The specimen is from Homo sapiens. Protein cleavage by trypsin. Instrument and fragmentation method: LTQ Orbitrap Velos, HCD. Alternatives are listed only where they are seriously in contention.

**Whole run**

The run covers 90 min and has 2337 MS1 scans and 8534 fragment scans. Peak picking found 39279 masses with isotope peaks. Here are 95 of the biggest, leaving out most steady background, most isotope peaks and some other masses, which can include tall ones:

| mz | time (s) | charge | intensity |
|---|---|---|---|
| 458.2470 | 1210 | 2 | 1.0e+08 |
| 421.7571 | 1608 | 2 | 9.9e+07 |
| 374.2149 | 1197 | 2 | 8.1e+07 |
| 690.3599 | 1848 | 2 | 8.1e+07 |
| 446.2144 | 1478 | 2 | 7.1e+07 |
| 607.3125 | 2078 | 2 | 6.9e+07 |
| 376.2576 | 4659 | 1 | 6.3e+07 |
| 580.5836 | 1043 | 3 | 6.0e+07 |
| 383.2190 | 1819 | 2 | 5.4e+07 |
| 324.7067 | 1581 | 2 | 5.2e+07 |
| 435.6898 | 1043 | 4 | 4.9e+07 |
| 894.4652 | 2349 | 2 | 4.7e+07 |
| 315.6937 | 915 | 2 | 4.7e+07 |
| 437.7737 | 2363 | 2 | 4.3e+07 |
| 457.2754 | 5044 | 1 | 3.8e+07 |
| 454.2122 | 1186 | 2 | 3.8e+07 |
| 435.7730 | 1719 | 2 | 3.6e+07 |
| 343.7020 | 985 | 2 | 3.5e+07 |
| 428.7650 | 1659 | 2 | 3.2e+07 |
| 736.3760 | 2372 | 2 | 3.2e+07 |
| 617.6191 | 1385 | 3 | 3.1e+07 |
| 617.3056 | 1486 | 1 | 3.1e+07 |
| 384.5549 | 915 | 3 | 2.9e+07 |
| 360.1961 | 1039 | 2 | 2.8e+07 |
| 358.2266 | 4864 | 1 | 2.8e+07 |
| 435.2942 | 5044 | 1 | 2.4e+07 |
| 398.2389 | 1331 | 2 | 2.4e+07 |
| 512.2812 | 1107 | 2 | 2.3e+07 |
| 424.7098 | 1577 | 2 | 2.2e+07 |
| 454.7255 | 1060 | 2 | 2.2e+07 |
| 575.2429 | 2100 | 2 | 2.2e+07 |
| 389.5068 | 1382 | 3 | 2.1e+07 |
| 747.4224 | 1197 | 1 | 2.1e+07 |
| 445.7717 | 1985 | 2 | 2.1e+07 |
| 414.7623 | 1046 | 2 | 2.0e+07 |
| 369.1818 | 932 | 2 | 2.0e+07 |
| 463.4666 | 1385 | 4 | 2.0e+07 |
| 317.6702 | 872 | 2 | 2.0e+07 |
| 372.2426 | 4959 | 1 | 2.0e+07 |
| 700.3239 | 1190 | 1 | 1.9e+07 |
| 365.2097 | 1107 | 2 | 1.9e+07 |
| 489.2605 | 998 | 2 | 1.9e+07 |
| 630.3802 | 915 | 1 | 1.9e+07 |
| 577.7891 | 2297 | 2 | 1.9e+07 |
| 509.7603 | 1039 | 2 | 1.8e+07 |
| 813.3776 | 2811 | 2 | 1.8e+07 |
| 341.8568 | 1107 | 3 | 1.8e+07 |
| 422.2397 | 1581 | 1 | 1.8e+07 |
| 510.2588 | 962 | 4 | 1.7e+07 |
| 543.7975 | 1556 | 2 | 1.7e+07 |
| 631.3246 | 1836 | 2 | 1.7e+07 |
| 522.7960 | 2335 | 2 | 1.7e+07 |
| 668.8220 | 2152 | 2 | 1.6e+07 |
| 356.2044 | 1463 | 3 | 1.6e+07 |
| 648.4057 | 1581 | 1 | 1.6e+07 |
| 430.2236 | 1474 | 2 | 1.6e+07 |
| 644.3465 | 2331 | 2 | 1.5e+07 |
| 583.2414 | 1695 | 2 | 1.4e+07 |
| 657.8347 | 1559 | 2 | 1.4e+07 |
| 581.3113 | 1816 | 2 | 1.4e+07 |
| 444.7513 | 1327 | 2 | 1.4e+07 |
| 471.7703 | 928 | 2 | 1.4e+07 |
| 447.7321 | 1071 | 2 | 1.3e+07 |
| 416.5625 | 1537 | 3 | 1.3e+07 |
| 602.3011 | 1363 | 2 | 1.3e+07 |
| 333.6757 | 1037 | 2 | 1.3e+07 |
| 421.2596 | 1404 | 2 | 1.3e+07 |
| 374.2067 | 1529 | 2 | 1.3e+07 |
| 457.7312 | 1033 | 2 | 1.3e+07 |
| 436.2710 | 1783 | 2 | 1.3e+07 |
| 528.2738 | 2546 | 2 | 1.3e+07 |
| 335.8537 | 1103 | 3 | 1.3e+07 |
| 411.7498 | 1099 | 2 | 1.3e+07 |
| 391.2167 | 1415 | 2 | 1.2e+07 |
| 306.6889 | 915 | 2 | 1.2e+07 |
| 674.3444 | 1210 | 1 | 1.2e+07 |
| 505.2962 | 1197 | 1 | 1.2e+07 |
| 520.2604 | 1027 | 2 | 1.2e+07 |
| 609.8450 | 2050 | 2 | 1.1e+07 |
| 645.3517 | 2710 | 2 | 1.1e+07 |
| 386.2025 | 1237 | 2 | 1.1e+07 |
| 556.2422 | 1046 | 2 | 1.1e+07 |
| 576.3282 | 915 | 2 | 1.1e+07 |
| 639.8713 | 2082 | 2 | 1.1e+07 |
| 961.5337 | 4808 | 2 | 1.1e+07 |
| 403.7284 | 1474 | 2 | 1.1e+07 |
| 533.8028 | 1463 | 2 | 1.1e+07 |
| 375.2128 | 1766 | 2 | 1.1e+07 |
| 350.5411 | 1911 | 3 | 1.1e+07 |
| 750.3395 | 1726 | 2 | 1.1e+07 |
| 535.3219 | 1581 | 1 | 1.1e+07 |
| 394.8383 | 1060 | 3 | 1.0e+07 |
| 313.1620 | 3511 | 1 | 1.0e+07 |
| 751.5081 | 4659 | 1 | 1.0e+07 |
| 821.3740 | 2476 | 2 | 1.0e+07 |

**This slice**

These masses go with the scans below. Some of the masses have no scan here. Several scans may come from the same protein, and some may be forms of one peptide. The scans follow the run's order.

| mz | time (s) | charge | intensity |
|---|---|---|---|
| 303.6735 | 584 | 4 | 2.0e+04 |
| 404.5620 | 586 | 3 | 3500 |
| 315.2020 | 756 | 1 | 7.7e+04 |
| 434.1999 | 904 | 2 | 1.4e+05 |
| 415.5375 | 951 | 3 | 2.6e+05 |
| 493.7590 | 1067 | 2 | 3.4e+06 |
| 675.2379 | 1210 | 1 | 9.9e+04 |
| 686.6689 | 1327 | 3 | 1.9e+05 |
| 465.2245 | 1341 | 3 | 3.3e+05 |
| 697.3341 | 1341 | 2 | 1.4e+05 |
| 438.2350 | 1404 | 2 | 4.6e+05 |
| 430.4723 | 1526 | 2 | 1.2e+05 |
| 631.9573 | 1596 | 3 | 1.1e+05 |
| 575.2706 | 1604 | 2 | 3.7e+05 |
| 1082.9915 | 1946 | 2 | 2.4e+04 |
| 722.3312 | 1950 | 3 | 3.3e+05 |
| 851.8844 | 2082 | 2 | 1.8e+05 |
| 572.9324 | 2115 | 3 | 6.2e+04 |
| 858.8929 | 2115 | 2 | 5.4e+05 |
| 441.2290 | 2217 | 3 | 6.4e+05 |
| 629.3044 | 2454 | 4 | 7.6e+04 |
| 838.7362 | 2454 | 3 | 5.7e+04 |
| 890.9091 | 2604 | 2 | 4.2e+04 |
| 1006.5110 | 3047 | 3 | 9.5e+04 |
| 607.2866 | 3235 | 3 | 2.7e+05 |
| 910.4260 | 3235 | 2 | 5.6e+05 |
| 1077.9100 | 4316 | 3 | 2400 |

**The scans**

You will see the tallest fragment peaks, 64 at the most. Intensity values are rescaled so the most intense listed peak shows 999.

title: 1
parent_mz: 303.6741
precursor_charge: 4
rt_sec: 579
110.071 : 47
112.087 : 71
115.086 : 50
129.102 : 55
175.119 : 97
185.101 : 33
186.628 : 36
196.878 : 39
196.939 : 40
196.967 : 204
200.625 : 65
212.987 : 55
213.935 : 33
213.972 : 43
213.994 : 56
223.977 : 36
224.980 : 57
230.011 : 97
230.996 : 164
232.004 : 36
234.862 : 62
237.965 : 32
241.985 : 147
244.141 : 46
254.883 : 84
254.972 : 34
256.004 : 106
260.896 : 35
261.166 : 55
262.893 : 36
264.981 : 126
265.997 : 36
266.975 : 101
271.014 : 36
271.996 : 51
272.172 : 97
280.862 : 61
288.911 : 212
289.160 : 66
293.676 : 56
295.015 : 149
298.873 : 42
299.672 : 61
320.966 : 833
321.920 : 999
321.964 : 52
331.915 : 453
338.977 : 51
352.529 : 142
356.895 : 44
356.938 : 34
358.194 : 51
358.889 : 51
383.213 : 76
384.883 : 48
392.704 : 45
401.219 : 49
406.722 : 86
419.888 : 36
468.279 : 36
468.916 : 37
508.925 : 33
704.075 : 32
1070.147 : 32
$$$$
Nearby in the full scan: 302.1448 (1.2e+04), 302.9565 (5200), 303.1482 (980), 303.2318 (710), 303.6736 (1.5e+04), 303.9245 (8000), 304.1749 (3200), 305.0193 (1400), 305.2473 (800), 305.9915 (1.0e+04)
Identified fragments: R-NH3 immonium at 112.087, y1 at 175.119, b3²⁺ at 200.625, b2 at 244.141, y2 at 272.172, y5²⁺ at 293.676, y9³⁺ at 352.529, y6²⁺ at 358.194, b3-NH3 at 383.213, b7²⁺ at 392.704, y7²⁺ at 406.722
ID: RSRPETGRPR
Est. probability: 90%
Competing matches: none
From: Small ribosomal subunit protein eS10 (RPS10, P46783) (or a close relative)

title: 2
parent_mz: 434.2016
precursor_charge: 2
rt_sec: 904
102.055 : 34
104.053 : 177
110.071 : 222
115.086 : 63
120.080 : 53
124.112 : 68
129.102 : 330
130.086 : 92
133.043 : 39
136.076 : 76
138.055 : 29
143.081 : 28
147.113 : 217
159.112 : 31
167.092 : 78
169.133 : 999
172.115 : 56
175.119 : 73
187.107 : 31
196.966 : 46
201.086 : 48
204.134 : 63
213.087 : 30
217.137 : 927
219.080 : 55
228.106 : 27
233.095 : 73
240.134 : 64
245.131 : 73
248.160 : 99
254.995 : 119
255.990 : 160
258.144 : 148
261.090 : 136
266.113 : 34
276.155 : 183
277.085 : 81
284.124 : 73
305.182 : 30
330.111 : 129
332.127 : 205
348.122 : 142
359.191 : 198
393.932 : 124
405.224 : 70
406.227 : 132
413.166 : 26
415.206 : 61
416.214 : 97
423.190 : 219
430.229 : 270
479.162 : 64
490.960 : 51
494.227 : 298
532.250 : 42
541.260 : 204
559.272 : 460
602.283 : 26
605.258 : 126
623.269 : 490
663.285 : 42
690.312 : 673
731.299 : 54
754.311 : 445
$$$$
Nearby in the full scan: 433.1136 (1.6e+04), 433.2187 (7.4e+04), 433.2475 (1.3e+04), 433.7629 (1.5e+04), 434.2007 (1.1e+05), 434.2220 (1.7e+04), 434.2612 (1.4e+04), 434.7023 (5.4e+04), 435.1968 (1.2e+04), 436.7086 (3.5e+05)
Identified fragments: E immonium at 102.055, M immonium at 104.053, y1-H2O at 129.102, y1-NH3 at 130.086, y1 at 147.113, a2 at 217.137, b2 at 245.131, y2-H2O at 258.144, y2 at 276.155, internal EAM[Oxidation]-H2O at 330.111, internal MEA at 332.127, internal EAM[Oxidation] at 348.122, y3-CH4SO at 359.191, y3 at 423.190, y4-CH4SO at 430.229, internal MEAM[Oxidation] at 479.162, y4 at 494.227, y5-CH4SO at 559.272, y5-H2O at 605.258, y5 at 623.269, y6-CH4SO at 690.312, y6 at 754.311
ID: IMEAM[Oxidation]EK
Est. probability: 99%
Competing matches: none
From: Peptidyl-prolyl cis-trans isomerase NIMA-interacting 4 (PIN4, Q9Y237)

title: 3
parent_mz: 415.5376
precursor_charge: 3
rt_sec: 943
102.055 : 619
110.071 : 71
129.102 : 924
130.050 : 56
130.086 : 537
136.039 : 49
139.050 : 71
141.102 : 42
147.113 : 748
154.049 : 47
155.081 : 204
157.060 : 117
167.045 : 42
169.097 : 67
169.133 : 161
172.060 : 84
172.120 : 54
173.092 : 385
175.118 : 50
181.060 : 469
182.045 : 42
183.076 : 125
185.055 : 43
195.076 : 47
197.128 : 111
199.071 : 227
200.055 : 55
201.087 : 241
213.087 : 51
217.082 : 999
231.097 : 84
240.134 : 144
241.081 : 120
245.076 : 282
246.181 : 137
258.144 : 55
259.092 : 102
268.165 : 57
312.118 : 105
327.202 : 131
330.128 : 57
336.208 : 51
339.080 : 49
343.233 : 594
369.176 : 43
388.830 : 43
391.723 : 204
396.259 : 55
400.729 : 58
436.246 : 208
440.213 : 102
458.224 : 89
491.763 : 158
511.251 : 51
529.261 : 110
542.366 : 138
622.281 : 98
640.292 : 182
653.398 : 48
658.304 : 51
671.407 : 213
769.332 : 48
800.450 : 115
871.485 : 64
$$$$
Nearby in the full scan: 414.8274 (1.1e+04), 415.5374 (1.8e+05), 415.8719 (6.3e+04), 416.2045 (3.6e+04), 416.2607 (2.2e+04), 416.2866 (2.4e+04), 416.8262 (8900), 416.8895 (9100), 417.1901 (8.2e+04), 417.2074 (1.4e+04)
Identified fragments: E immonium at 102.055, y1-H2O at 129.102, y1-NH3 at 130.086, internal AP-CO at 141.102, y1 at 147.113, internal AP at 169.097, internal PV-CO at 169.133, y3²⁺ at 172.120, internal EA-CO at 173.092, internal EA-H2O at 183.076, internal PV at 197.128, internal EA at 201.087, a2 at 217.082, internal EE-CO at 231.097, internal EK-H2O at 240.134, internal EE-H2O at 241.081, b2 at 245.076, y2 at 246.181, internal EK at 258.144, internal EE at 259.092, internal APV at 268.165, internal EEA-H2O at 312.118, y6-H2O²⁺ at 327.202, internal EEA at 330.128, y6²⁺ at 336.208, y3 at 343.233, y7-H2O²⁺ at 391.723, y4-H2O at 396.259, y7²⁺ at 400.729, y8²⁺ at 436.246, internal AEEK at 458.224, y9-H2O²⁺ at 491.763, y5 at 542.366, y6-H2O at 653.398, y6 at 671.407, y7 at 800.450, y8 at 871.485
ID: DEEAEEKAPVK
Est. probability: 99%
Competing matches: none
From: Nucleophosmin (NPM1, P06748)

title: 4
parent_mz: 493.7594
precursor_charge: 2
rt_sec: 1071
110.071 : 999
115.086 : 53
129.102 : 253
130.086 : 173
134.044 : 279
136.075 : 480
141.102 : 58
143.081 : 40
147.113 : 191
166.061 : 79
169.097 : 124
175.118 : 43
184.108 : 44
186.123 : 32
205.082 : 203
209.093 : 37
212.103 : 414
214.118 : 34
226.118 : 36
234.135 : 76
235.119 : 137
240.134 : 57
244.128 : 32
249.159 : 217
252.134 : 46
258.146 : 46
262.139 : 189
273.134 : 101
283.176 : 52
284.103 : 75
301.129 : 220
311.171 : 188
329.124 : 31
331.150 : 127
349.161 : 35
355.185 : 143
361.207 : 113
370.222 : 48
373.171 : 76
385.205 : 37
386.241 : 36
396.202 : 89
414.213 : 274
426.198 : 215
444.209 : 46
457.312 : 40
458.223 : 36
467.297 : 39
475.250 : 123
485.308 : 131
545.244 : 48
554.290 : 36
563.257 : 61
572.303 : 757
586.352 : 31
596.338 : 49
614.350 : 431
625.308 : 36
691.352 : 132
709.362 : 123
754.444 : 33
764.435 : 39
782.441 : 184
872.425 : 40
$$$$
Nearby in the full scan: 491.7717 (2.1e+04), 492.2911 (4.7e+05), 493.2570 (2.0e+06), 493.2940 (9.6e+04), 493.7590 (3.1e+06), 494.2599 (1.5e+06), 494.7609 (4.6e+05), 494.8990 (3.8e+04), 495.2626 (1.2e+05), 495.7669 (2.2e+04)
Identified fragments: y1 at 134.044, y2 at 205.082, y4 at 373.171, b4 at 386.241, a5 at 457.312, b5-H2O at 467.297, b5 at 485.308, a6 at 586.352, b6-H2O at 596.338, b6 at 614.350, a8 at 754.444, b8-H2O at 764.435, b8 at 782.441
ID: KTVGVEPAAD
Est. probability: 90%
Competing matches: none
From: Large ribosomal subunit protein eL28 (RPL28, P46779)
Looks chimeric with: IYHPNVDK (2+, m/z 493.26): y1 at 147.113, y2 at 262.139, y3 at 361.207, b3 at 414.213, y4 at 475.250, y5 at 572.303, b5 at 625.308, y6 at 709.362, y7 at 872.425

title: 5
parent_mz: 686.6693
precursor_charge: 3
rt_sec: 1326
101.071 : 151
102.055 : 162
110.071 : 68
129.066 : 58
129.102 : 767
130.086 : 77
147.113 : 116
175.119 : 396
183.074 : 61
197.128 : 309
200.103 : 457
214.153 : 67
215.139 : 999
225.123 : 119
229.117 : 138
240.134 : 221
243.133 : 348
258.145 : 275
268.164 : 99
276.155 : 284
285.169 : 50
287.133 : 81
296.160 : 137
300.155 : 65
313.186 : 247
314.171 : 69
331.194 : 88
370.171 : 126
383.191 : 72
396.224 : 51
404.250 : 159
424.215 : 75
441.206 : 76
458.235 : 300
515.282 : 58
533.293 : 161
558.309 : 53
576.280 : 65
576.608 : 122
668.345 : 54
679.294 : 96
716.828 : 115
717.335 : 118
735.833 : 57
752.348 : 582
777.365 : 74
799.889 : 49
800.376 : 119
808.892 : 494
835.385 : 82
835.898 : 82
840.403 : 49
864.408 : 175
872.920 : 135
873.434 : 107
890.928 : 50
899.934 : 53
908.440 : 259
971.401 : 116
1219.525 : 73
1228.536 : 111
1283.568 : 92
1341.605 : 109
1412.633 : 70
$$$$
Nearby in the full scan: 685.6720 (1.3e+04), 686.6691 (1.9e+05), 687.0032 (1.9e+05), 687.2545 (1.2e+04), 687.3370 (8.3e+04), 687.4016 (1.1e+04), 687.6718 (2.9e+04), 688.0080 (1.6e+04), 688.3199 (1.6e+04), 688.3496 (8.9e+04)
Identified fragments: Q immonium at 101.071, a1 at 102.055, internal AG at 129.066, y1-H2O at 129.102, y1-NH3 at 130.086, y1 at 147.113, internal AQ at 200.103, a2 at 215.139, b2-H2O at 225.123, b2 at 243.133, y2-H2O at 258.145, y2 at 276.155, internal AGR at 285.169, b3-H2O at 296.160, internal LAQ at 313.186, b3 at 314.171, y3 at 404.250, b4-H2O at 424.215, y4-H2O at 515.282, y4 at 533.293, y12²⁺ at 716.828, y12²⁺ 13C at 717.335, y13²⁺ at 752.348, y6 at 777.365, y14-H2O²⁺ at 799.889, y14-NH3²⁺ at 800.376, y14²⁺ at 808.892, y15-NH3²⁺ at 864.408, y15²⁺ at 872.920, y16-NH3²⁺ at 899.934, y16²⁺ at 908.440, y10 at 1219.525
ID: ELAQIAGRPTEDEDEKEK
Est. probability: 99%
Competing matches: none
From: Protein phosphatase 1G (PPM1G, O15355)

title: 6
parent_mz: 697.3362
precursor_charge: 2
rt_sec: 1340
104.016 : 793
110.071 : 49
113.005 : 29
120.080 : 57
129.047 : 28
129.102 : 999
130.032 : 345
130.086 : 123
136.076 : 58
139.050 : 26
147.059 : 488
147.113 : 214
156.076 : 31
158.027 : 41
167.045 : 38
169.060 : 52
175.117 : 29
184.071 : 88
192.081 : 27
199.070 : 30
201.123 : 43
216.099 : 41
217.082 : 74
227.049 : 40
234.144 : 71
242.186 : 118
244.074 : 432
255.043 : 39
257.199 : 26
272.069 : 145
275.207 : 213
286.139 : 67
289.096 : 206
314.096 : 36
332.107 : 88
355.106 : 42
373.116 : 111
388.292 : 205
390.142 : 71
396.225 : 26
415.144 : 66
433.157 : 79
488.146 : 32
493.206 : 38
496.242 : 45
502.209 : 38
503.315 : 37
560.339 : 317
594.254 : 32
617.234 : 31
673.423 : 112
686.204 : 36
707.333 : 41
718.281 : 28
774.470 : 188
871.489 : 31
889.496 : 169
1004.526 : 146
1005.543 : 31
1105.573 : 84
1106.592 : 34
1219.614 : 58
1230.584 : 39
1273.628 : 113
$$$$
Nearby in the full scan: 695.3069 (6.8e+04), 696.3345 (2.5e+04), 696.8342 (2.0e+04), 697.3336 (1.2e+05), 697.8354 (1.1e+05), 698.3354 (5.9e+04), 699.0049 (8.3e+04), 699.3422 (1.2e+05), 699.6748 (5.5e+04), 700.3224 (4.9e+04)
Identified fragments: y1-H2O at 129.102, y1-NH3 at 130.086, a1 at 147.059, y1 at 147.113, y2-H2O at 257.199, b2-NH3 at 272.069, y2 at 275.207, internal IGD at 286.139, b2 at 289.096, internal TDD-H2O at 314.096, internal TDD at 332.107, b3-NH3 at 373.116, y3 at 388.292, b3 at 390.142, internal TDDT at 433.157, b4-NH3 at 488.146, y4 at 503.315, y5 at 560.339, y6 at 673.423, y7 at 774.470, y8-H2O at 871.489, y8 at 889.496, y9 at 1004.526, y10 at 1105.573, y11 at 1219.614
ID: C[Propionamide]NTDDTIGDLKK
Est. probability: 90%
Competing matches: none
From: Ubiquitin-like protein 5 (UBL5, Q9BZL1)

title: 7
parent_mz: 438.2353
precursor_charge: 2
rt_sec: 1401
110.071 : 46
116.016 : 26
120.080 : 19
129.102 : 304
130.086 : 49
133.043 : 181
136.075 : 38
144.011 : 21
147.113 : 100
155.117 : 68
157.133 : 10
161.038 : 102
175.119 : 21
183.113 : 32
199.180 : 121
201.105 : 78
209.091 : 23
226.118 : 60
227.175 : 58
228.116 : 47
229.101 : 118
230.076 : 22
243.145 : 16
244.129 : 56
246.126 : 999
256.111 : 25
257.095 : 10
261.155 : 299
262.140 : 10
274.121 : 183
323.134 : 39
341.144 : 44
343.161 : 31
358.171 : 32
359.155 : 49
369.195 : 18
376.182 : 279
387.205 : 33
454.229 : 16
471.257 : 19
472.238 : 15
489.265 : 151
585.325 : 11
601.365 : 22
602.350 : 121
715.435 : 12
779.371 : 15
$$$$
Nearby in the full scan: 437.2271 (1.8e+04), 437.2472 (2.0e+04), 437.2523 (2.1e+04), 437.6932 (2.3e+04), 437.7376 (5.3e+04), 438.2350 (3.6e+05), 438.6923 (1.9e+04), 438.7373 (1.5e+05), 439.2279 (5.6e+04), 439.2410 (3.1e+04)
Identified fragments: y1-H2O at 129.102, y1-NH3 at 130.086, a1 at 133.043, y1 at 147.113, internal II-CO at 199.180, internal II at 227.175, y2-H2O at 244.129, a2 at 246.126, b2-H2O at 256.111, y2 at 262.140, b2 at 274.121, internal NLD at 343.161, b3-H2O at 369.195, b3 at 387.205, y4-H2O at 471.257, y4-NH3 at 472.238, y4 at 489.265, y5-NH3 at 585.325, y5 at 602.350, y6 at 715.435
ID: C[Carbamidomethyl]IINLDK
Est. probability: 85%
Competing matches: C[Carbamidomethyl]IILNDK (15%)
These differ by one swap of neighbours.
From: Nuclear receptor-interacting protein 3 (NRIP3, Q9NQ35)

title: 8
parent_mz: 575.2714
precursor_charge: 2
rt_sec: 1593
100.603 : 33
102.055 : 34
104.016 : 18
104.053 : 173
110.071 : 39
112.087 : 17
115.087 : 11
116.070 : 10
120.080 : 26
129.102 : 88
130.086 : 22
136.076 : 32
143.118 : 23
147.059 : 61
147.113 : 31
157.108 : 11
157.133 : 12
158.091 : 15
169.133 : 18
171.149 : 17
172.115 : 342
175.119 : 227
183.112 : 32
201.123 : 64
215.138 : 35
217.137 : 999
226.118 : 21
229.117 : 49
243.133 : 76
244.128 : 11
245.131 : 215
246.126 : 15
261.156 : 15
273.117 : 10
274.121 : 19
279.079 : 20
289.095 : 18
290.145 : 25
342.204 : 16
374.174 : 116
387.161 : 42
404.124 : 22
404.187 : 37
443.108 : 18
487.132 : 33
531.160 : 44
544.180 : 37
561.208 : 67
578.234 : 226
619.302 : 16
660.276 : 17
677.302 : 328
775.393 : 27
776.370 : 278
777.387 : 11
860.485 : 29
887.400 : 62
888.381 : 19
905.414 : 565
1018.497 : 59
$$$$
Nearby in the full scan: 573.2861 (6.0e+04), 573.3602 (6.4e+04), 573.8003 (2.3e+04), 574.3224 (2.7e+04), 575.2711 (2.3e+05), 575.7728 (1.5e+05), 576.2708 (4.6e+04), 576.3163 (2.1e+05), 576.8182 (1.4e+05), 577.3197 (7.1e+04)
Identified fragments: E immonium at 102.055, M immonium at 104.053, R-NH3 immonium at 112.087, y1-H2O at 157.108, y1-NH3 at 158.091, y1 at 175.119, internal EV-CO at 201.123, internal IE-CO at 215.138, a2 at 217.137, internal EV at 229.117, internal IE at 243.133, b2 at 245.131, internal VC[Propionamide]-CO at 246.126, y2-NH3 at 273.117, internal VC[Propionamide] at 274.121, internal C[Propionamide]N at 289.095, y2 at 290.145, internal IEV at 342.204, b3 at 374.174, y3-NH3 at 387.161, internal C[Propionamide]ND at 404.124, y3 at 404.187, y4-NH3 at 561.208, y4 at 578.234, y5-NH3 at 660.276, y5 at 677.302, y6 at 776.370, y7-H2O at 887.400, y7-NH3 at 888.381, y7 at 905.414, y8 at 1018.497
ID: MIEVVC[Propionamide]NDR
Est. probability: 90%
Competing matches: none
From: Ubiquitin-like protein 5 (UBL5, Q9BZL1)

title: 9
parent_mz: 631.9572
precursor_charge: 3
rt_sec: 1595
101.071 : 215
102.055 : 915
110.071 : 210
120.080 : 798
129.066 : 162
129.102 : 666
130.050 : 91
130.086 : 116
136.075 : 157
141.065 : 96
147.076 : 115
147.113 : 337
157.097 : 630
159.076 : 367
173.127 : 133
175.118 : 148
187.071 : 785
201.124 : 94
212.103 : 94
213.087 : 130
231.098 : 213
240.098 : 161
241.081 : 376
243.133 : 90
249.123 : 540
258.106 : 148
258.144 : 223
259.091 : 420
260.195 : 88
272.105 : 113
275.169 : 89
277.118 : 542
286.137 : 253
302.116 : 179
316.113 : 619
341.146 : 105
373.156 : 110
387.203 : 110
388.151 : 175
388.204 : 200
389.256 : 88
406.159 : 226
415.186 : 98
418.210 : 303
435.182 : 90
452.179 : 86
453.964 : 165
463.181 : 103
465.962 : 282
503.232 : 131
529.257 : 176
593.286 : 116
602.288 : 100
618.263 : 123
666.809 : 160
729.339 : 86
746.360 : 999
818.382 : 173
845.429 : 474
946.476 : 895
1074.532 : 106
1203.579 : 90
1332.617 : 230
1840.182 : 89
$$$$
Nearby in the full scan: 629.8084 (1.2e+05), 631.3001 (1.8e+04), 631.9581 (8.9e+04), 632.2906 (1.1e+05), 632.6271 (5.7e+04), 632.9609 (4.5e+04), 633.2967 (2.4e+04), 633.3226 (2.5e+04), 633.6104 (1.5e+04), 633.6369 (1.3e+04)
Identified fragments: Q immonium at 101.071, E immonium at 102.055, F immonium at 120.080, a2 at 129.102, y1-NH3 at 130.086, y1 at 147.113, b2 at 157.097, internal GE-CO at 159.076, internal TV-CO at 173.127, internal GE at 187.071, internal TV at 201.124, internal EE-CO at 231.098, internal EQ-H2O at 240.098, internal EE-H2O at 241.081, internal EF-CO at 249.123, internal EQ at 258.106, a3 at 258.144, internal EE at 259.091, internal PC[Propionamide] at 272.105, internal EF at 277.118, b3 at 286.137, internal GEE at 316.113, internal EEF-H2O at 388.151, internal EEF at 406.159, b4 at 415.186, y3 at 418.210, internal GEEF at 463.181, y9-NH3²⁺ at 529.257, y10-H2O²⁺ at 593.286, y10²⁺ at 602.288, y11²⁺ at 666.809, y6-NH3 at 729.339, y6 at 746.360, y7 at 845.429, y8 at 946.476, y9 at 1074.532, y10 at 1203.579, y11 at 1332.617
ID: VGEEFEEQTVDGRPC[Propionamide]K
Est. probability: 75%
Competing matches: anything else (25%)
From: Cellular retinoic acid-binding protein 2 (CRABP2, P29373), if the peptide is right

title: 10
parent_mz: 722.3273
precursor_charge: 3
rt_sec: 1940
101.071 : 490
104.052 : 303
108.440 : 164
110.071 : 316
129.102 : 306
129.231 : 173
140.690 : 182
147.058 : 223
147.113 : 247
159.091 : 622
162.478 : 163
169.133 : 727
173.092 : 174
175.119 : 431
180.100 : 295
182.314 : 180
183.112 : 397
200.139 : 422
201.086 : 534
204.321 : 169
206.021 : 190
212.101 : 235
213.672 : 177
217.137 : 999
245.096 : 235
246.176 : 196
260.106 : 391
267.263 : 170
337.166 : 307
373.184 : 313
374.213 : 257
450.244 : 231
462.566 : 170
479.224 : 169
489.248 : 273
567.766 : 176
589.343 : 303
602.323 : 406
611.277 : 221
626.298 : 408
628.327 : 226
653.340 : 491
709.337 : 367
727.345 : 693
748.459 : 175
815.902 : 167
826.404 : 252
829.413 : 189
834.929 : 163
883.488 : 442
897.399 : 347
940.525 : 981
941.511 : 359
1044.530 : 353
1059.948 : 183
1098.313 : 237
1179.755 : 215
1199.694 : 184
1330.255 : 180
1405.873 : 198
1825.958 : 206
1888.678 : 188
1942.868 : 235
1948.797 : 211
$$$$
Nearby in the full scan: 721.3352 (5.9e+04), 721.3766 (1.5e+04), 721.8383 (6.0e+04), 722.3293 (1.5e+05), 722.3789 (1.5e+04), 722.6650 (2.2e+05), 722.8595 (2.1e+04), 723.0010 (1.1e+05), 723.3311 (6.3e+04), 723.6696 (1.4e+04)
Identified fragments: Q immonium at 101.071, M immonium at 104.052, H immonium at 110.071, W immonium at 159.091, y1 at 175.119, a2 at 217.137, b3 at 373.184, y3 at 374.213, y4 at 489.248, y10²⁺ at 611.277, y5 at 626.298, y6-H2O at 709.337, y6 at 727.345, y7 at 826.404, b7 at 829.413
ID: IMQVNGWDM[Oxidation]TM[Oxidation]VTHDQAR
Est. probability: 95%
Competing matches: none
From: Tax1-binding protein 3 (TAX1BP3, O14907)

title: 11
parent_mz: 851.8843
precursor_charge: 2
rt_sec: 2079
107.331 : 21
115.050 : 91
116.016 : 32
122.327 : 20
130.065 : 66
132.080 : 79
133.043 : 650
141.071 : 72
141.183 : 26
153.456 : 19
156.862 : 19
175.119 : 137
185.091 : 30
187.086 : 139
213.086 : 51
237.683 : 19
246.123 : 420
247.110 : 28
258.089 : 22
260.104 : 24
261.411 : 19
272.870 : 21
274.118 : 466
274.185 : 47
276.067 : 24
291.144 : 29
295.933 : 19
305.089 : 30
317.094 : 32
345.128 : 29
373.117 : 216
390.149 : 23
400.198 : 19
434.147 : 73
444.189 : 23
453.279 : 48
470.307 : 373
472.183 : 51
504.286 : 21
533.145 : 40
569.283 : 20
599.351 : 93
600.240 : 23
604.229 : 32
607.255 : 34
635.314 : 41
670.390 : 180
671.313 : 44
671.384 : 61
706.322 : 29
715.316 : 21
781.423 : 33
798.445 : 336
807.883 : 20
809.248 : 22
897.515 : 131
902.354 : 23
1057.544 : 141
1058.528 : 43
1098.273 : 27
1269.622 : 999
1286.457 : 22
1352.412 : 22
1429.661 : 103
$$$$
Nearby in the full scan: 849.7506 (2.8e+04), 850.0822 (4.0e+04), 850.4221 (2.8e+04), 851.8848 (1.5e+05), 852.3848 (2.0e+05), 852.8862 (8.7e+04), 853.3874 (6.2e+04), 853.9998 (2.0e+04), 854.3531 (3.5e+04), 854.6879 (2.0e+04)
Identified fragments: C(cam) immonium at 133.043, y1 at 175.119, internal PD-CO at 185.091, internal PD at 213.086, a2 at 246.123, internal C[Carbamidomethyl]P at 258.089, internal C[Carbamidomethyl]V at 260.104, b2 at 274.118, y2 at 274.185, internal DC[Carbamidomethyl] at 276.067, internal C[Carbamidomethyl]PD at 373.117, b3 at 434.147, y4-NH3 at 453.279, y4 at 470.307, internal PDC[Carbamidomethyl]V at 472.183, internal C[Carbamidomethyl]PDC[Carbamidomethyl] at 533.145, y5 at 599.351, internal PDC[Carbamidomethyl]VQ at 600.240, y11²⁺ at 635.314, y6 at 670.390, y12-H2O²⁺ at 706.322, y7-NH3 at 781.423, y7 at 798.445, y8 at 897.515, y9 at 1057.544, y11 at 1269.622, y12 at 1429.661
ID: SWC[Carbamidomethyl]PDC[Carbamidomethyl]VQAEPVVR
Est. probability: 99%
Competing matches: none
From: Thioredoxin domain-containing protein 17 (TXNDC17, Q9BRA2)

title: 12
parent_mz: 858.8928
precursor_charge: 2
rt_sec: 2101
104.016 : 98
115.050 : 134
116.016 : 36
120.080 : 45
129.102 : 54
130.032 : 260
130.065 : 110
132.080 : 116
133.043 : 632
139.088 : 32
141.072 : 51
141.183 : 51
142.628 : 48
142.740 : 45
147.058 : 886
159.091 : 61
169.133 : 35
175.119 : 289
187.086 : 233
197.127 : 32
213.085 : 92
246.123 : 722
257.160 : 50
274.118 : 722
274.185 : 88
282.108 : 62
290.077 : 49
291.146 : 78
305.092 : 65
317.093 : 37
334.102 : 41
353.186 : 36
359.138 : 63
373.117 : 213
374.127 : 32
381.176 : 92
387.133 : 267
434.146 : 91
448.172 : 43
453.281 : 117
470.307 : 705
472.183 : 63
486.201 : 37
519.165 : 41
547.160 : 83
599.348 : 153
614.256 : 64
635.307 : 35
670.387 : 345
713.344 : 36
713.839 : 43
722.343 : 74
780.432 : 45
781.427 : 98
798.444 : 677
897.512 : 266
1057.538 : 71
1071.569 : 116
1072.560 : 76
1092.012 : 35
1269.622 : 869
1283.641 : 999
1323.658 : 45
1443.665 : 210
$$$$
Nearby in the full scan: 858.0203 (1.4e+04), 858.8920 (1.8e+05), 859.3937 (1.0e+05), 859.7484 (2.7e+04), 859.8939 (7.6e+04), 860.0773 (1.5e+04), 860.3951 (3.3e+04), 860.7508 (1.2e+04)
Against scan 11, the neutral mass is about 14.02 Da heavier. Shared peaks include that scan's b3, y1, y2, y4, y5, y6, y7 and y8. Moved by the same mass: scan 11's y9 to 1071.569, y11 to 1283.641, y12 to 1443.665.
Identified fragments: C(cam) immonium at 133.043, W immonium at 159.091, internal PV-CO at 169.133, y1 at 175.119, internal PV at 197.127, internal PD at 213.085, a2 at 246.123, y2-NH3 at 257.160, b2 at 274.118, y2 at 274.185, internal DC[Propionamide] at 290.077, internal C[Carbamidomethyl]PD at 373.117, internal PDC[Propionamide] at 387.133, b3 at 434.146, y4-NH3 at 453.281, y4 at 470.307, internal PDC[Propionamide]V at 486.201, internal C[Carbamidomethyl]PDC[Propionamide] at 547.160, y5 at 599.348, internal PDC[Propionamide]VQ at 614.256, y6 at 670.387, y12²⁺ at 722.343, y7-H2O at 780.432, y7-NH3 at 781.427, y7 at 798.444, y8 at 897.512, y9 at 1071.569, y11 at 1283.641, y12 at 1443.665
ID: SWC[Carbamidomethyl]PDC[Propionamide]VQAEPVVR
Est. probability: 90%
Competing matches: none
From: Thioredoxin domain-containing protein 17 (TXNDC17, Q9BRA2)

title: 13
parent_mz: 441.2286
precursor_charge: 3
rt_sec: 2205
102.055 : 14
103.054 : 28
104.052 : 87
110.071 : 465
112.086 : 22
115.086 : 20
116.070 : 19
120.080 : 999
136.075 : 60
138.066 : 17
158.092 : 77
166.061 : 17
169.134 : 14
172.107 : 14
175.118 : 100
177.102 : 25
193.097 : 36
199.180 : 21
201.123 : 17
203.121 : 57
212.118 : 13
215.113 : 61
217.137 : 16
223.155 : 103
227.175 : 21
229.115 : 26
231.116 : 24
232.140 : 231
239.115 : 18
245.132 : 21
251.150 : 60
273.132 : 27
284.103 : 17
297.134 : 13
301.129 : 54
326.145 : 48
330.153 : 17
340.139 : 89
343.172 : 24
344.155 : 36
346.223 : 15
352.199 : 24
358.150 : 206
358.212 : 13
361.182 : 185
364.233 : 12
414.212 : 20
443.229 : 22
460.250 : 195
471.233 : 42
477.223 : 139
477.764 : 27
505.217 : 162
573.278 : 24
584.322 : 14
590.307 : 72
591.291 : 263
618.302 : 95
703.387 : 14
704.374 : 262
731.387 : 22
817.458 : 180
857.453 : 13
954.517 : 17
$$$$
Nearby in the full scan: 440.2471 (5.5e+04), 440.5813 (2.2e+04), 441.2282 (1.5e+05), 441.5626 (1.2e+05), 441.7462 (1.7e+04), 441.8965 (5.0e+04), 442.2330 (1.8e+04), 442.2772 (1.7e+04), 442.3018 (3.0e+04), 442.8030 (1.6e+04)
Identified fragments: E immonium at 102.055, M immonium at 104.052, H immonium at 110.071, R-NH3 immonium at 112.086, F immonium at 120.080, Y immonium at 136.075, y1-NH3 at 158.092, y1 at 175.118, a2 at 177.102, internal II-CO at 199.180, internal MV-CO at 203.121, y2-NH3 at 215.113, internal IM-CO at 217.137, internal HI-CO at 223.155, internal II at 227.175, internal MV at 231.116, y2 at 232.140, internal IM at 245.132, internal HI at 251.150, internal YH-CO at 273.132, internal YH at 301.129, y3-H2O at 343.172, y3-NH3 at 344.155, internal GYH at 358.150, internal IIM at 358.212, y3 at 361.182, internal HII at 364.233, internal YHI at 414.212, y4 at 460.250, internal GYHI at 471.233, a4 at 477.223, y8²⁺ at 477.764, b4 at 505.217, y5-H2O at 573.278, a5 at 590.307, y5 at 591.291, b5 at 618.302, a6 at 703.387, y6 at 704.374, b6 at 731.387, y7 at 817.458, y8 at 954.517
ID: FGYHIIMVEGR
Est. probability: 99%
Competing matches: none
From: Peptidyl-prolyl cis-trans isomerase NIMA-interacting 4 (PIN4, Q9Y237)

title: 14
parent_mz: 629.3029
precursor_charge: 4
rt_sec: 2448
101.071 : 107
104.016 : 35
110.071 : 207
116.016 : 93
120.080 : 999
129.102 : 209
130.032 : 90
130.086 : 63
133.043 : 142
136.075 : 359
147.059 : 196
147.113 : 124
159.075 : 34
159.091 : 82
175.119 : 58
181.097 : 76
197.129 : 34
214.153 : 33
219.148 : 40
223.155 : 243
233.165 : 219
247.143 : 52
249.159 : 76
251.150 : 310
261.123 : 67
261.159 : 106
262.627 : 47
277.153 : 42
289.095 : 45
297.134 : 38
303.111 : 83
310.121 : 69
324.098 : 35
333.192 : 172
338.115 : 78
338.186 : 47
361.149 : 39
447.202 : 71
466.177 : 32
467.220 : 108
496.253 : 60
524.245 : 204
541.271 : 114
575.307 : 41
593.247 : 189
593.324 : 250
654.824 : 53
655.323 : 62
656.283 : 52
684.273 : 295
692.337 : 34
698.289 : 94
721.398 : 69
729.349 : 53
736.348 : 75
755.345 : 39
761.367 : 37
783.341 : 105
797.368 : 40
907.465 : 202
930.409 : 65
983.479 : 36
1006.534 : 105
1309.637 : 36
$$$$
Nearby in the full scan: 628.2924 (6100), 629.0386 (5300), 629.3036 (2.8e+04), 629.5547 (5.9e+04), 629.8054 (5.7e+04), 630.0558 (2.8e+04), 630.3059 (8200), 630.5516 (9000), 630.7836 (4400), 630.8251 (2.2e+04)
Identified fragments: Q immonium at 101.071, H immonium at 110.071, F immonium at 120.080, y1-H2O at 129.102, y1-NH3 at 130.086, C(cam) immonium at 133.043, Y immonium at 136.075, y1 at 147.113, W immonium at 159.091, internal VF-CO at 219.148, a2 at 223.155, internal FI-CO at 233.165, internal VF at 247.143, internal IY-CO at 249.159, b2 at 251.150, internal PY at 261.123, internal FI at 261.159, b5²⁺ at 262.627, internal IY at 277.153, internal C[Propionamide]Q at 303.111, internal YC[Propionamide]-CO at 310.121, y2 at 333.192, internal YC[Propionamide] at 338.115, b3 at 338.186, internal PYW at 447.202, internal YC[Propionamide]Q at 466.177, b4 at 467.220, y3 at 496.253, b5 at 524.245, y10²⁺ at 654.824, y10²⁺ 13C at 655.323, a6 at 656.283, b6 at 684.273, y5 at 721.398, y11²⁺ at 736.348, y18³⁺ at 755.345, b7 at 783.341, y7 at 907.465, b8 at 930.409, y8 at 1006.534
ID: HISEGC[Carbamidomethyl]VFIYC[Propionamide]QVGEKPYWK
Est. probability: 75%
Competing matches: anything else (25%)
From: Thioredoxin domain-containing protein 17 (TXNDC17, Q9BRA2), if the peptide is right

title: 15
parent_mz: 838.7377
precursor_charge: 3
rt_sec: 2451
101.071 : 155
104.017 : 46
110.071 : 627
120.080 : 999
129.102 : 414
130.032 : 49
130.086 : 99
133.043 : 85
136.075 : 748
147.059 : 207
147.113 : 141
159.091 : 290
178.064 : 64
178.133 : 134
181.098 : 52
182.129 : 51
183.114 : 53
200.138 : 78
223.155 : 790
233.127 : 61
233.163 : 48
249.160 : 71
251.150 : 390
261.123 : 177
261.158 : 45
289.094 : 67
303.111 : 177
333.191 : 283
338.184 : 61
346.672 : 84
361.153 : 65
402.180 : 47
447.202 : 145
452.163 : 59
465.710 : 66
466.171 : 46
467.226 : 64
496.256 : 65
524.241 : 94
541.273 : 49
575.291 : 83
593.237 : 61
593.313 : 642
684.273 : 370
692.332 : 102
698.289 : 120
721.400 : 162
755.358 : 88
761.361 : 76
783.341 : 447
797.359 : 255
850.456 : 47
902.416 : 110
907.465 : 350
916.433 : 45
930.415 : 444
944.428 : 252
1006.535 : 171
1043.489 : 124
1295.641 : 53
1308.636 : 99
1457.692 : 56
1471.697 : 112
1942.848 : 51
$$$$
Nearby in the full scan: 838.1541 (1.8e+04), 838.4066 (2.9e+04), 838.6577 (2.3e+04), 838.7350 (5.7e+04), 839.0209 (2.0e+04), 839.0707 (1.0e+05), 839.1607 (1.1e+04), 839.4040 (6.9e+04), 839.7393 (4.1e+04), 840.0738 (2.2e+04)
Identified fragments: Q immonium at 101.071, H immonium at 110.071, F immonium at 120.080, y1-H2O at 129.102, y1-NH3 at 130.086, C(cam) immonium at 133.043, Y immonium at 136.075, y1 at 147.113, W immonium at 159.091, a2 at 223.155, internal PY-CO at 233.127, internal FI-CO at 233.163, b2 at 251.150, internal PY at 261.123, internal FI at 261.158, internal C[Propionamide]Q at 303.111, y2 at 333.191, b3 at 338.184, internal C[Propionamide]QV at 402.180, internal PYW at 447.202, b8²⁺ at 465.710, internal YC[Propionamide]Q at 466.171, b4 at 467.226, y3 at 496.256, b5 at 524.241, y4 at 593.313, b6 at 684.273, y5 at 721.400, y18³⁺ at 755.358, b7 at 783.341, y6 at 850.456, a8 at 902.416, y7 at 907.465, b8 at 930.415, y8 at 1006.535, b9 at 1043.489, y10 at 1308.636, y11 at 1471.697
ID: HISEGC[Carbamidomethyl]VFIYC[Propionamide]QVGEKPYWK
Est. probability: 75%
Competing matches: anything else (25%)
From: Thioredoxin domain-containing protein 17 (TXNDC17, Q9BRA2), if the peptide is right

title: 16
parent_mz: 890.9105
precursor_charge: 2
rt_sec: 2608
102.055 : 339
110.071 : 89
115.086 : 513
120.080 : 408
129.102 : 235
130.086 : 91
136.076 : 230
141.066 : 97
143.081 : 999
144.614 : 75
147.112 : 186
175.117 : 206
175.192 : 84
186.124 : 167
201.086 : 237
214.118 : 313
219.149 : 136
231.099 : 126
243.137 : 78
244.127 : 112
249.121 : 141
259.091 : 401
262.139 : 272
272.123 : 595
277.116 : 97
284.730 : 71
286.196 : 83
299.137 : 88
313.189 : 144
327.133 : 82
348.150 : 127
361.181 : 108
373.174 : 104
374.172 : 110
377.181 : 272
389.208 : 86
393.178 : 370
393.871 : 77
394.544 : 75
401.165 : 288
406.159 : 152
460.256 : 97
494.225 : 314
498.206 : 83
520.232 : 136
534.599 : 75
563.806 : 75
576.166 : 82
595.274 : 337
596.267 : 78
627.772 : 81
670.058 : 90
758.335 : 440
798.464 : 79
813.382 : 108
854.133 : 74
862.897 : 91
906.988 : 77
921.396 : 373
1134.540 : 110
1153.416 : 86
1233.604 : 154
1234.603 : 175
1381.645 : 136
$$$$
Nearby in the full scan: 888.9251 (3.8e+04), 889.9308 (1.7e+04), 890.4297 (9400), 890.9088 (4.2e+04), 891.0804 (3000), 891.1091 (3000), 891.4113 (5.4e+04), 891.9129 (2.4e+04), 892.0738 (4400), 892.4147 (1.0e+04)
Identified fragments: E immonium at 102.055, a2 at 115.086, F immonium at 120.080, y1-H2O at 129.102, y1-NH3 at 130.086, Y immonium at 136.076, b2 at 143.081, y1 at 147.112, internal VN-CO at 186.124, internal AE at 201.086, internal VN at 214.118, internal EE-CO at 231.099, a3 at 244.127, internal EF-CO at 249.121, internal EE at 259.091, y2 at 262.139, b3 at 272.123, internal EF at 277.116, internal YY-CO at 299.137, internal VNV at 313.189, internal YY at 327.133, a4 at 373.174, internal NVY at 377.181, y3 at 393.178, b4 at 401.165, internal EEF at 406.159, internal FVNV at 460.256, y4 at 494.225, y5 at 595.274, y6 at 758.335, y7 at 921.396
ID: AAEEFVNVYYTTMDK
Est. probability: 99%
Competing matches: none
From: NTF2-related export protein 1 (NXT1, Q9UKK6)

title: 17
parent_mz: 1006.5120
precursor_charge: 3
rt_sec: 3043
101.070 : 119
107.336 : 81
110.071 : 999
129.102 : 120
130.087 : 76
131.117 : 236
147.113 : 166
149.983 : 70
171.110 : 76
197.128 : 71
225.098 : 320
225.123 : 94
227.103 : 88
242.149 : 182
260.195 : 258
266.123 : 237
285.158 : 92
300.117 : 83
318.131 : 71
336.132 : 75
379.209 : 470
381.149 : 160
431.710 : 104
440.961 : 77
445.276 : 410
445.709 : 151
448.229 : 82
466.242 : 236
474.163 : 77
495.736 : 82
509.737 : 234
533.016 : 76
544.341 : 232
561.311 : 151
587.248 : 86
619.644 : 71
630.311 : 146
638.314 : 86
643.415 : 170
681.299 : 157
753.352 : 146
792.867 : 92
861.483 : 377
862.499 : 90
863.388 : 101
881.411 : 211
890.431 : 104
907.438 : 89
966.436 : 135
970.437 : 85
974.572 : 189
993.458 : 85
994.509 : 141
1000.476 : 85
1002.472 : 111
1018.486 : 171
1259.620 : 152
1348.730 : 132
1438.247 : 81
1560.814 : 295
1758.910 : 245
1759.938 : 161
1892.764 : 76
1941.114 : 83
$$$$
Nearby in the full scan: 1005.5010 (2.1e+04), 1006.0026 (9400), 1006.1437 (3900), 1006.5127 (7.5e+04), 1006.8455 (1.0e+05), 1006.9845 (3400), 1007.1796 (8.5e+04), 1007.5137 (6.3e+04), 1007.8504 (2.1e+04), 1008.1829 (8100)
Identified fragments: Q immonium at 101.070, H immonium at 110.071, y1-H2O at 129.102, y1-NH3 at 130.087, y1 at 147.113, internal HS at 225.098, b2-NH3 at 225.123, b2 at 242.149, y2 at 260.195, internal QH at 266.123, internal VGQ at 285.158, internal PDS at 300.117, b3 at 379.209, y4 at 445.276, b4-H2O at 448.229, b4 at 466.242, internal PDSC[Propionamide] at 474.163, y5 at 544.341, b5-H2O at 561.311, internal PDSC[Propionamide]I at 587.248, b11²⁺ at 630.311, y6 at 643.415, y8 at 861.483, y9 at 974.572, b9 at 994.509, b11 at 1259.620, y12 at 1348.730, y14 at 1560.814, y16 at 1758.910
ID: IQHSITAQDHQPTPDSC[Propionamide]IISMVVGQLK
Est. probability: 70%
Competing matches: anything else (30%)
From: Nuclear transport factor 2 (NUTF2, P61970), if the peptide is right

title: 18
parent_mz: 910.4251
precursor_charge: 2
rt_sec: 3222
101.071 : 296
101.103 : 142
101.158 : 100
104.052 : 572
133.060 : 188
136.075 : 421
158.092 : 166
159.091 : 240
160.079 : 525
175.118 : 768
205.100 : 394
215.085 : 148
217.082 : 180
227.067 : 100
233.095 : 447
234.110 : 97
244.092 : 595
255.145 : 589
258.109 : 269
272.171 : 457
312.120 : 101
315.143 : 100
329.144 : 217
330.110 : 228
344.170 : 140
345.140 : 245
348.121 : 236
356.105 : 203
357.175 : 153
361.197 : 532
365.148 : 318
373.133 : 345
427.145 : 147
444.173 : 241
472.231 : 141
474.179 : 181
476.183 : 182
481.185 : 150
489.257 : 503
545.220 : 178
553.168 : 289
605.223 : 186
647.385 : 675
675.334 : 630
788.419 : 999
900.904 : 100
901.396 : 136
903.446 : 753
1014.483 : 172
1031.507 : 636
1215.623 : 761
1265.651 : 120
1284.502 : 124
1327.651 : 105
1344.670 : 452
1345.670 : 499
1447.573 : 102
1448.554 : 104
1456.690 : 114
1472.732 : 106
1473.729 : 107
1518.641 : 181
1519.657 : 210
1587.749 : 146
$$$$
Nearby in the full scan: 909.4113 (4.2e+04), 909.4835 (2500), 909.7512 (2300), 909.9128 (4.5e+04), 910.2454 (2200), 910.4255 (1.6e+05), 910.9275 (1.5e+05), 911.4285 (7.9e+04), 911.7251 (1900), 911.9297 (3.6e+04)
Identified fragments: Q immonium at 101.071, M immonium at 104.052, y1-NH3 at 158.092, W immonium at 159.091, y1 at 175.118, a2 at 205.100, b2-H2O at 215.085, internal TD at 217.082, b2 at 233.095, internal DQ at 244.092, internal QE at 258.109, internal WQ at 315.143, internal QEA at 329.144, b3-H2O at 330.110, y2-NH3 at 344.170, internal TDQ at 345.140, b3 at 348.121, internal IQD at 357.175, y2 at 361.197, internal DQE at 373.133, internal DQEA at 444.173, y3-NH3 at 472.231, internal TDQE at 474.179, b4 at 476.183, y3 at 489.257, b5 at 605.223, y4 at 675.334, y5 at 788.419, y6 at 903.446, y7-NH3 at 1014.483, y7 at 1031.507, y9 at 1215.623, y10-NH3 at 1327.651, y10 at 1344.670, y10 13C at 1345.670, y11 at 1472.732, y11 13C at 1473.729, y12 at 1587.749
ID: MTDQEAIQDLWQWR
Est. probability: 99%
Competing matches: none
From: Nucleophosmin (NPM1, P06748)

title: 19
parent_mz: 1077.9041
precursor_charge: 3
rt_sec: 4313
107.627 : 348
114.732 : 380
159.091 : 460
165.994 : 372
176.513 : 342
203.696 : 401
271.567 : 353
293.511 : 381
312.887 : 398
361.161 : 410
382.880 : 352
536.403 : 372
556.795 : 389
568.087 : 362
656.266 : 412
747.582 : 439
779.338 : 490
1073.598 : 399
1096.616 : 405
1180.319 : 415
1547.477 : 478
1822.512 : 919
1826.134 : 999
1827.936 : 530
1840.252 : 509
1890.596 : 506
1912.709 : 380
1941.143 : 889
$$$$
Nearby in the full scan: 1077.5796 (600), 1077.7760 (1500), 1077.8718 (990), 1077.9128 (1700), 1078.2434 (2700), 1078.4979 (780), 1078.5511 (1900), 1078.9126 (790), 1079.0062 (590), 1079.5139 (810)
Identified fragments: nothing assigned
ID: not identified

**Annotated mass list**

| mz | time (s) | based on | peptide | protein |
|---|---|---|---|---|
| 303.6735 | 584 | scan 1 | RSRPETGRPR | RPS10 (or a close relative) |
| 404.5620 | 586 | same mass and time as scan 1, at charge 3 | RSRPETGRPR | RPS10 (or a close relative) |
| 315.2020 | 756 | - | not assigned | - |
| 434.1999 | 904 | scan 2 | IMEAM[Oxidation]EK | PIN4 |
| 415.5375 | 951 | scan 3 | DEEAEEKAPVK | NPM1 |
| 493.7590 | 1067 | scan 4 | KTVGVEPAAD | RPL28 |
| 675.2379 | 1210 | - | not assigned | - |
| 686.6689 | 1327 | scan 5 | ELAQIAGRPTEDEDEKEK | PPM1G |
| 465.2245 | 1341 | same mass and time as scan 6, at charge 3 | C[Propionamide]NTDDTIGDLKK | UBL5 |
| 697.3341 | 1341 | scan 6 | C[Propionamide]NTDDTIGDLKK | UBL5 |
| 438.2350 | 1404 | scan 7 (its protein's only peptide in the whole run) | C[Carbamidomethyl]IINLDK | NRIP3 (rests on one peptide) |
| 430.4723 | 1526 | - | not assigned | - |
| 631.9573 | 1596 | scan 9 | VGEEFEEQTVDGRPC[Propionamide]K (uncertain) | CRABP2, if the peptide is right |
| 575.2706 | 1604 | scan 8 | MIEVVC[Propionamide]NDR | UBL5 |
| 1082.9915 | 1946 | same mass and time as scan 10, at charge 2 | IMQVNGWDM[Oxidation]TM[Oxidation]VTHDQAR | TAX1BP3 |
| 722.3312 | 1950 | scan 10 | IMQVNGWDM[Oxidation]TM[Oxidation]VTHDQAR | TAX1BP3 |
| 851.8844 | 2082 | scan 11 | SWC[Carbamidomethyl]PDC[Carbamidomethyl]VQAEPVVR | TXNDC17 |
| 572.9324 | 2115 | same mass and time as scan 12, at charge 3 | SWC[Carbamidomethyl]PDC[Propionamide]VQAEPVVR | TXNDC17 |
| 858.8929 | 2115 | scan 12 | SWC[Carbamidomethyl]PDC[Propionamide]VQAEPVVR | TXNDC17 |
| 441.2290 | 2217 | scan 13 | FGYHIIMVEGR | PIN4 |
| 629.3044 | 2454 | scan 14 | HISEGC[Carbamidomethyl]VFIYC[Propionamide]QVGEKPYWK (uncertain) | TXNDC17, if the peptide is right |
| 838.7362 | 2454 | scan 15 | HISEGC[Carbamidomethyl]VFIYC[Propionamide]QVGEKPYWK (uncertain) | TXNDC17, if the peptide is right |
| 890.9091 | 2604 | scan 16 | AAEEFVNVYYTTMDK | NXT1 |
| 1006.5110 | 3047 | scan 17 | IQHSITAQDHQPTPDSC[Propionamide]IISMVVGQLK (uncertain) | NUTF2, if the peptide is right |
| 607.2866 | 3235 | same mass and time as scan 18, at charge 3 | MTDQEAIQDLWQWR | NPM1 |
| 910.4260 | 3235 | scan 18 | MTDQEAIQDLWQWR | NPM1 |
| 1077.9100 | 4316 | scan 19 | not assigned | - |

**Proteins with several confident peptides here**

- Scans 2 and 13: 2 peptides of Peptidyl-prolyl cis-trans isomerase NIMA-interacting 4 (PIN4, Q9Y237). These scans cover residues 51-57 and 120-130 of its 131 residues.
- Scans 3 and 18: 2 peptides of Nucleophosmin (NPM1, P06748). These scans cover residues 183-193 and 278-291 of its 294 residues.
- Scans 6 and 8: 2 peptides of Ubiquitin-like protein 5 (UBL5, Q9BZL1). These scans cover residues 1-9 and 18-29 of its 73 residues.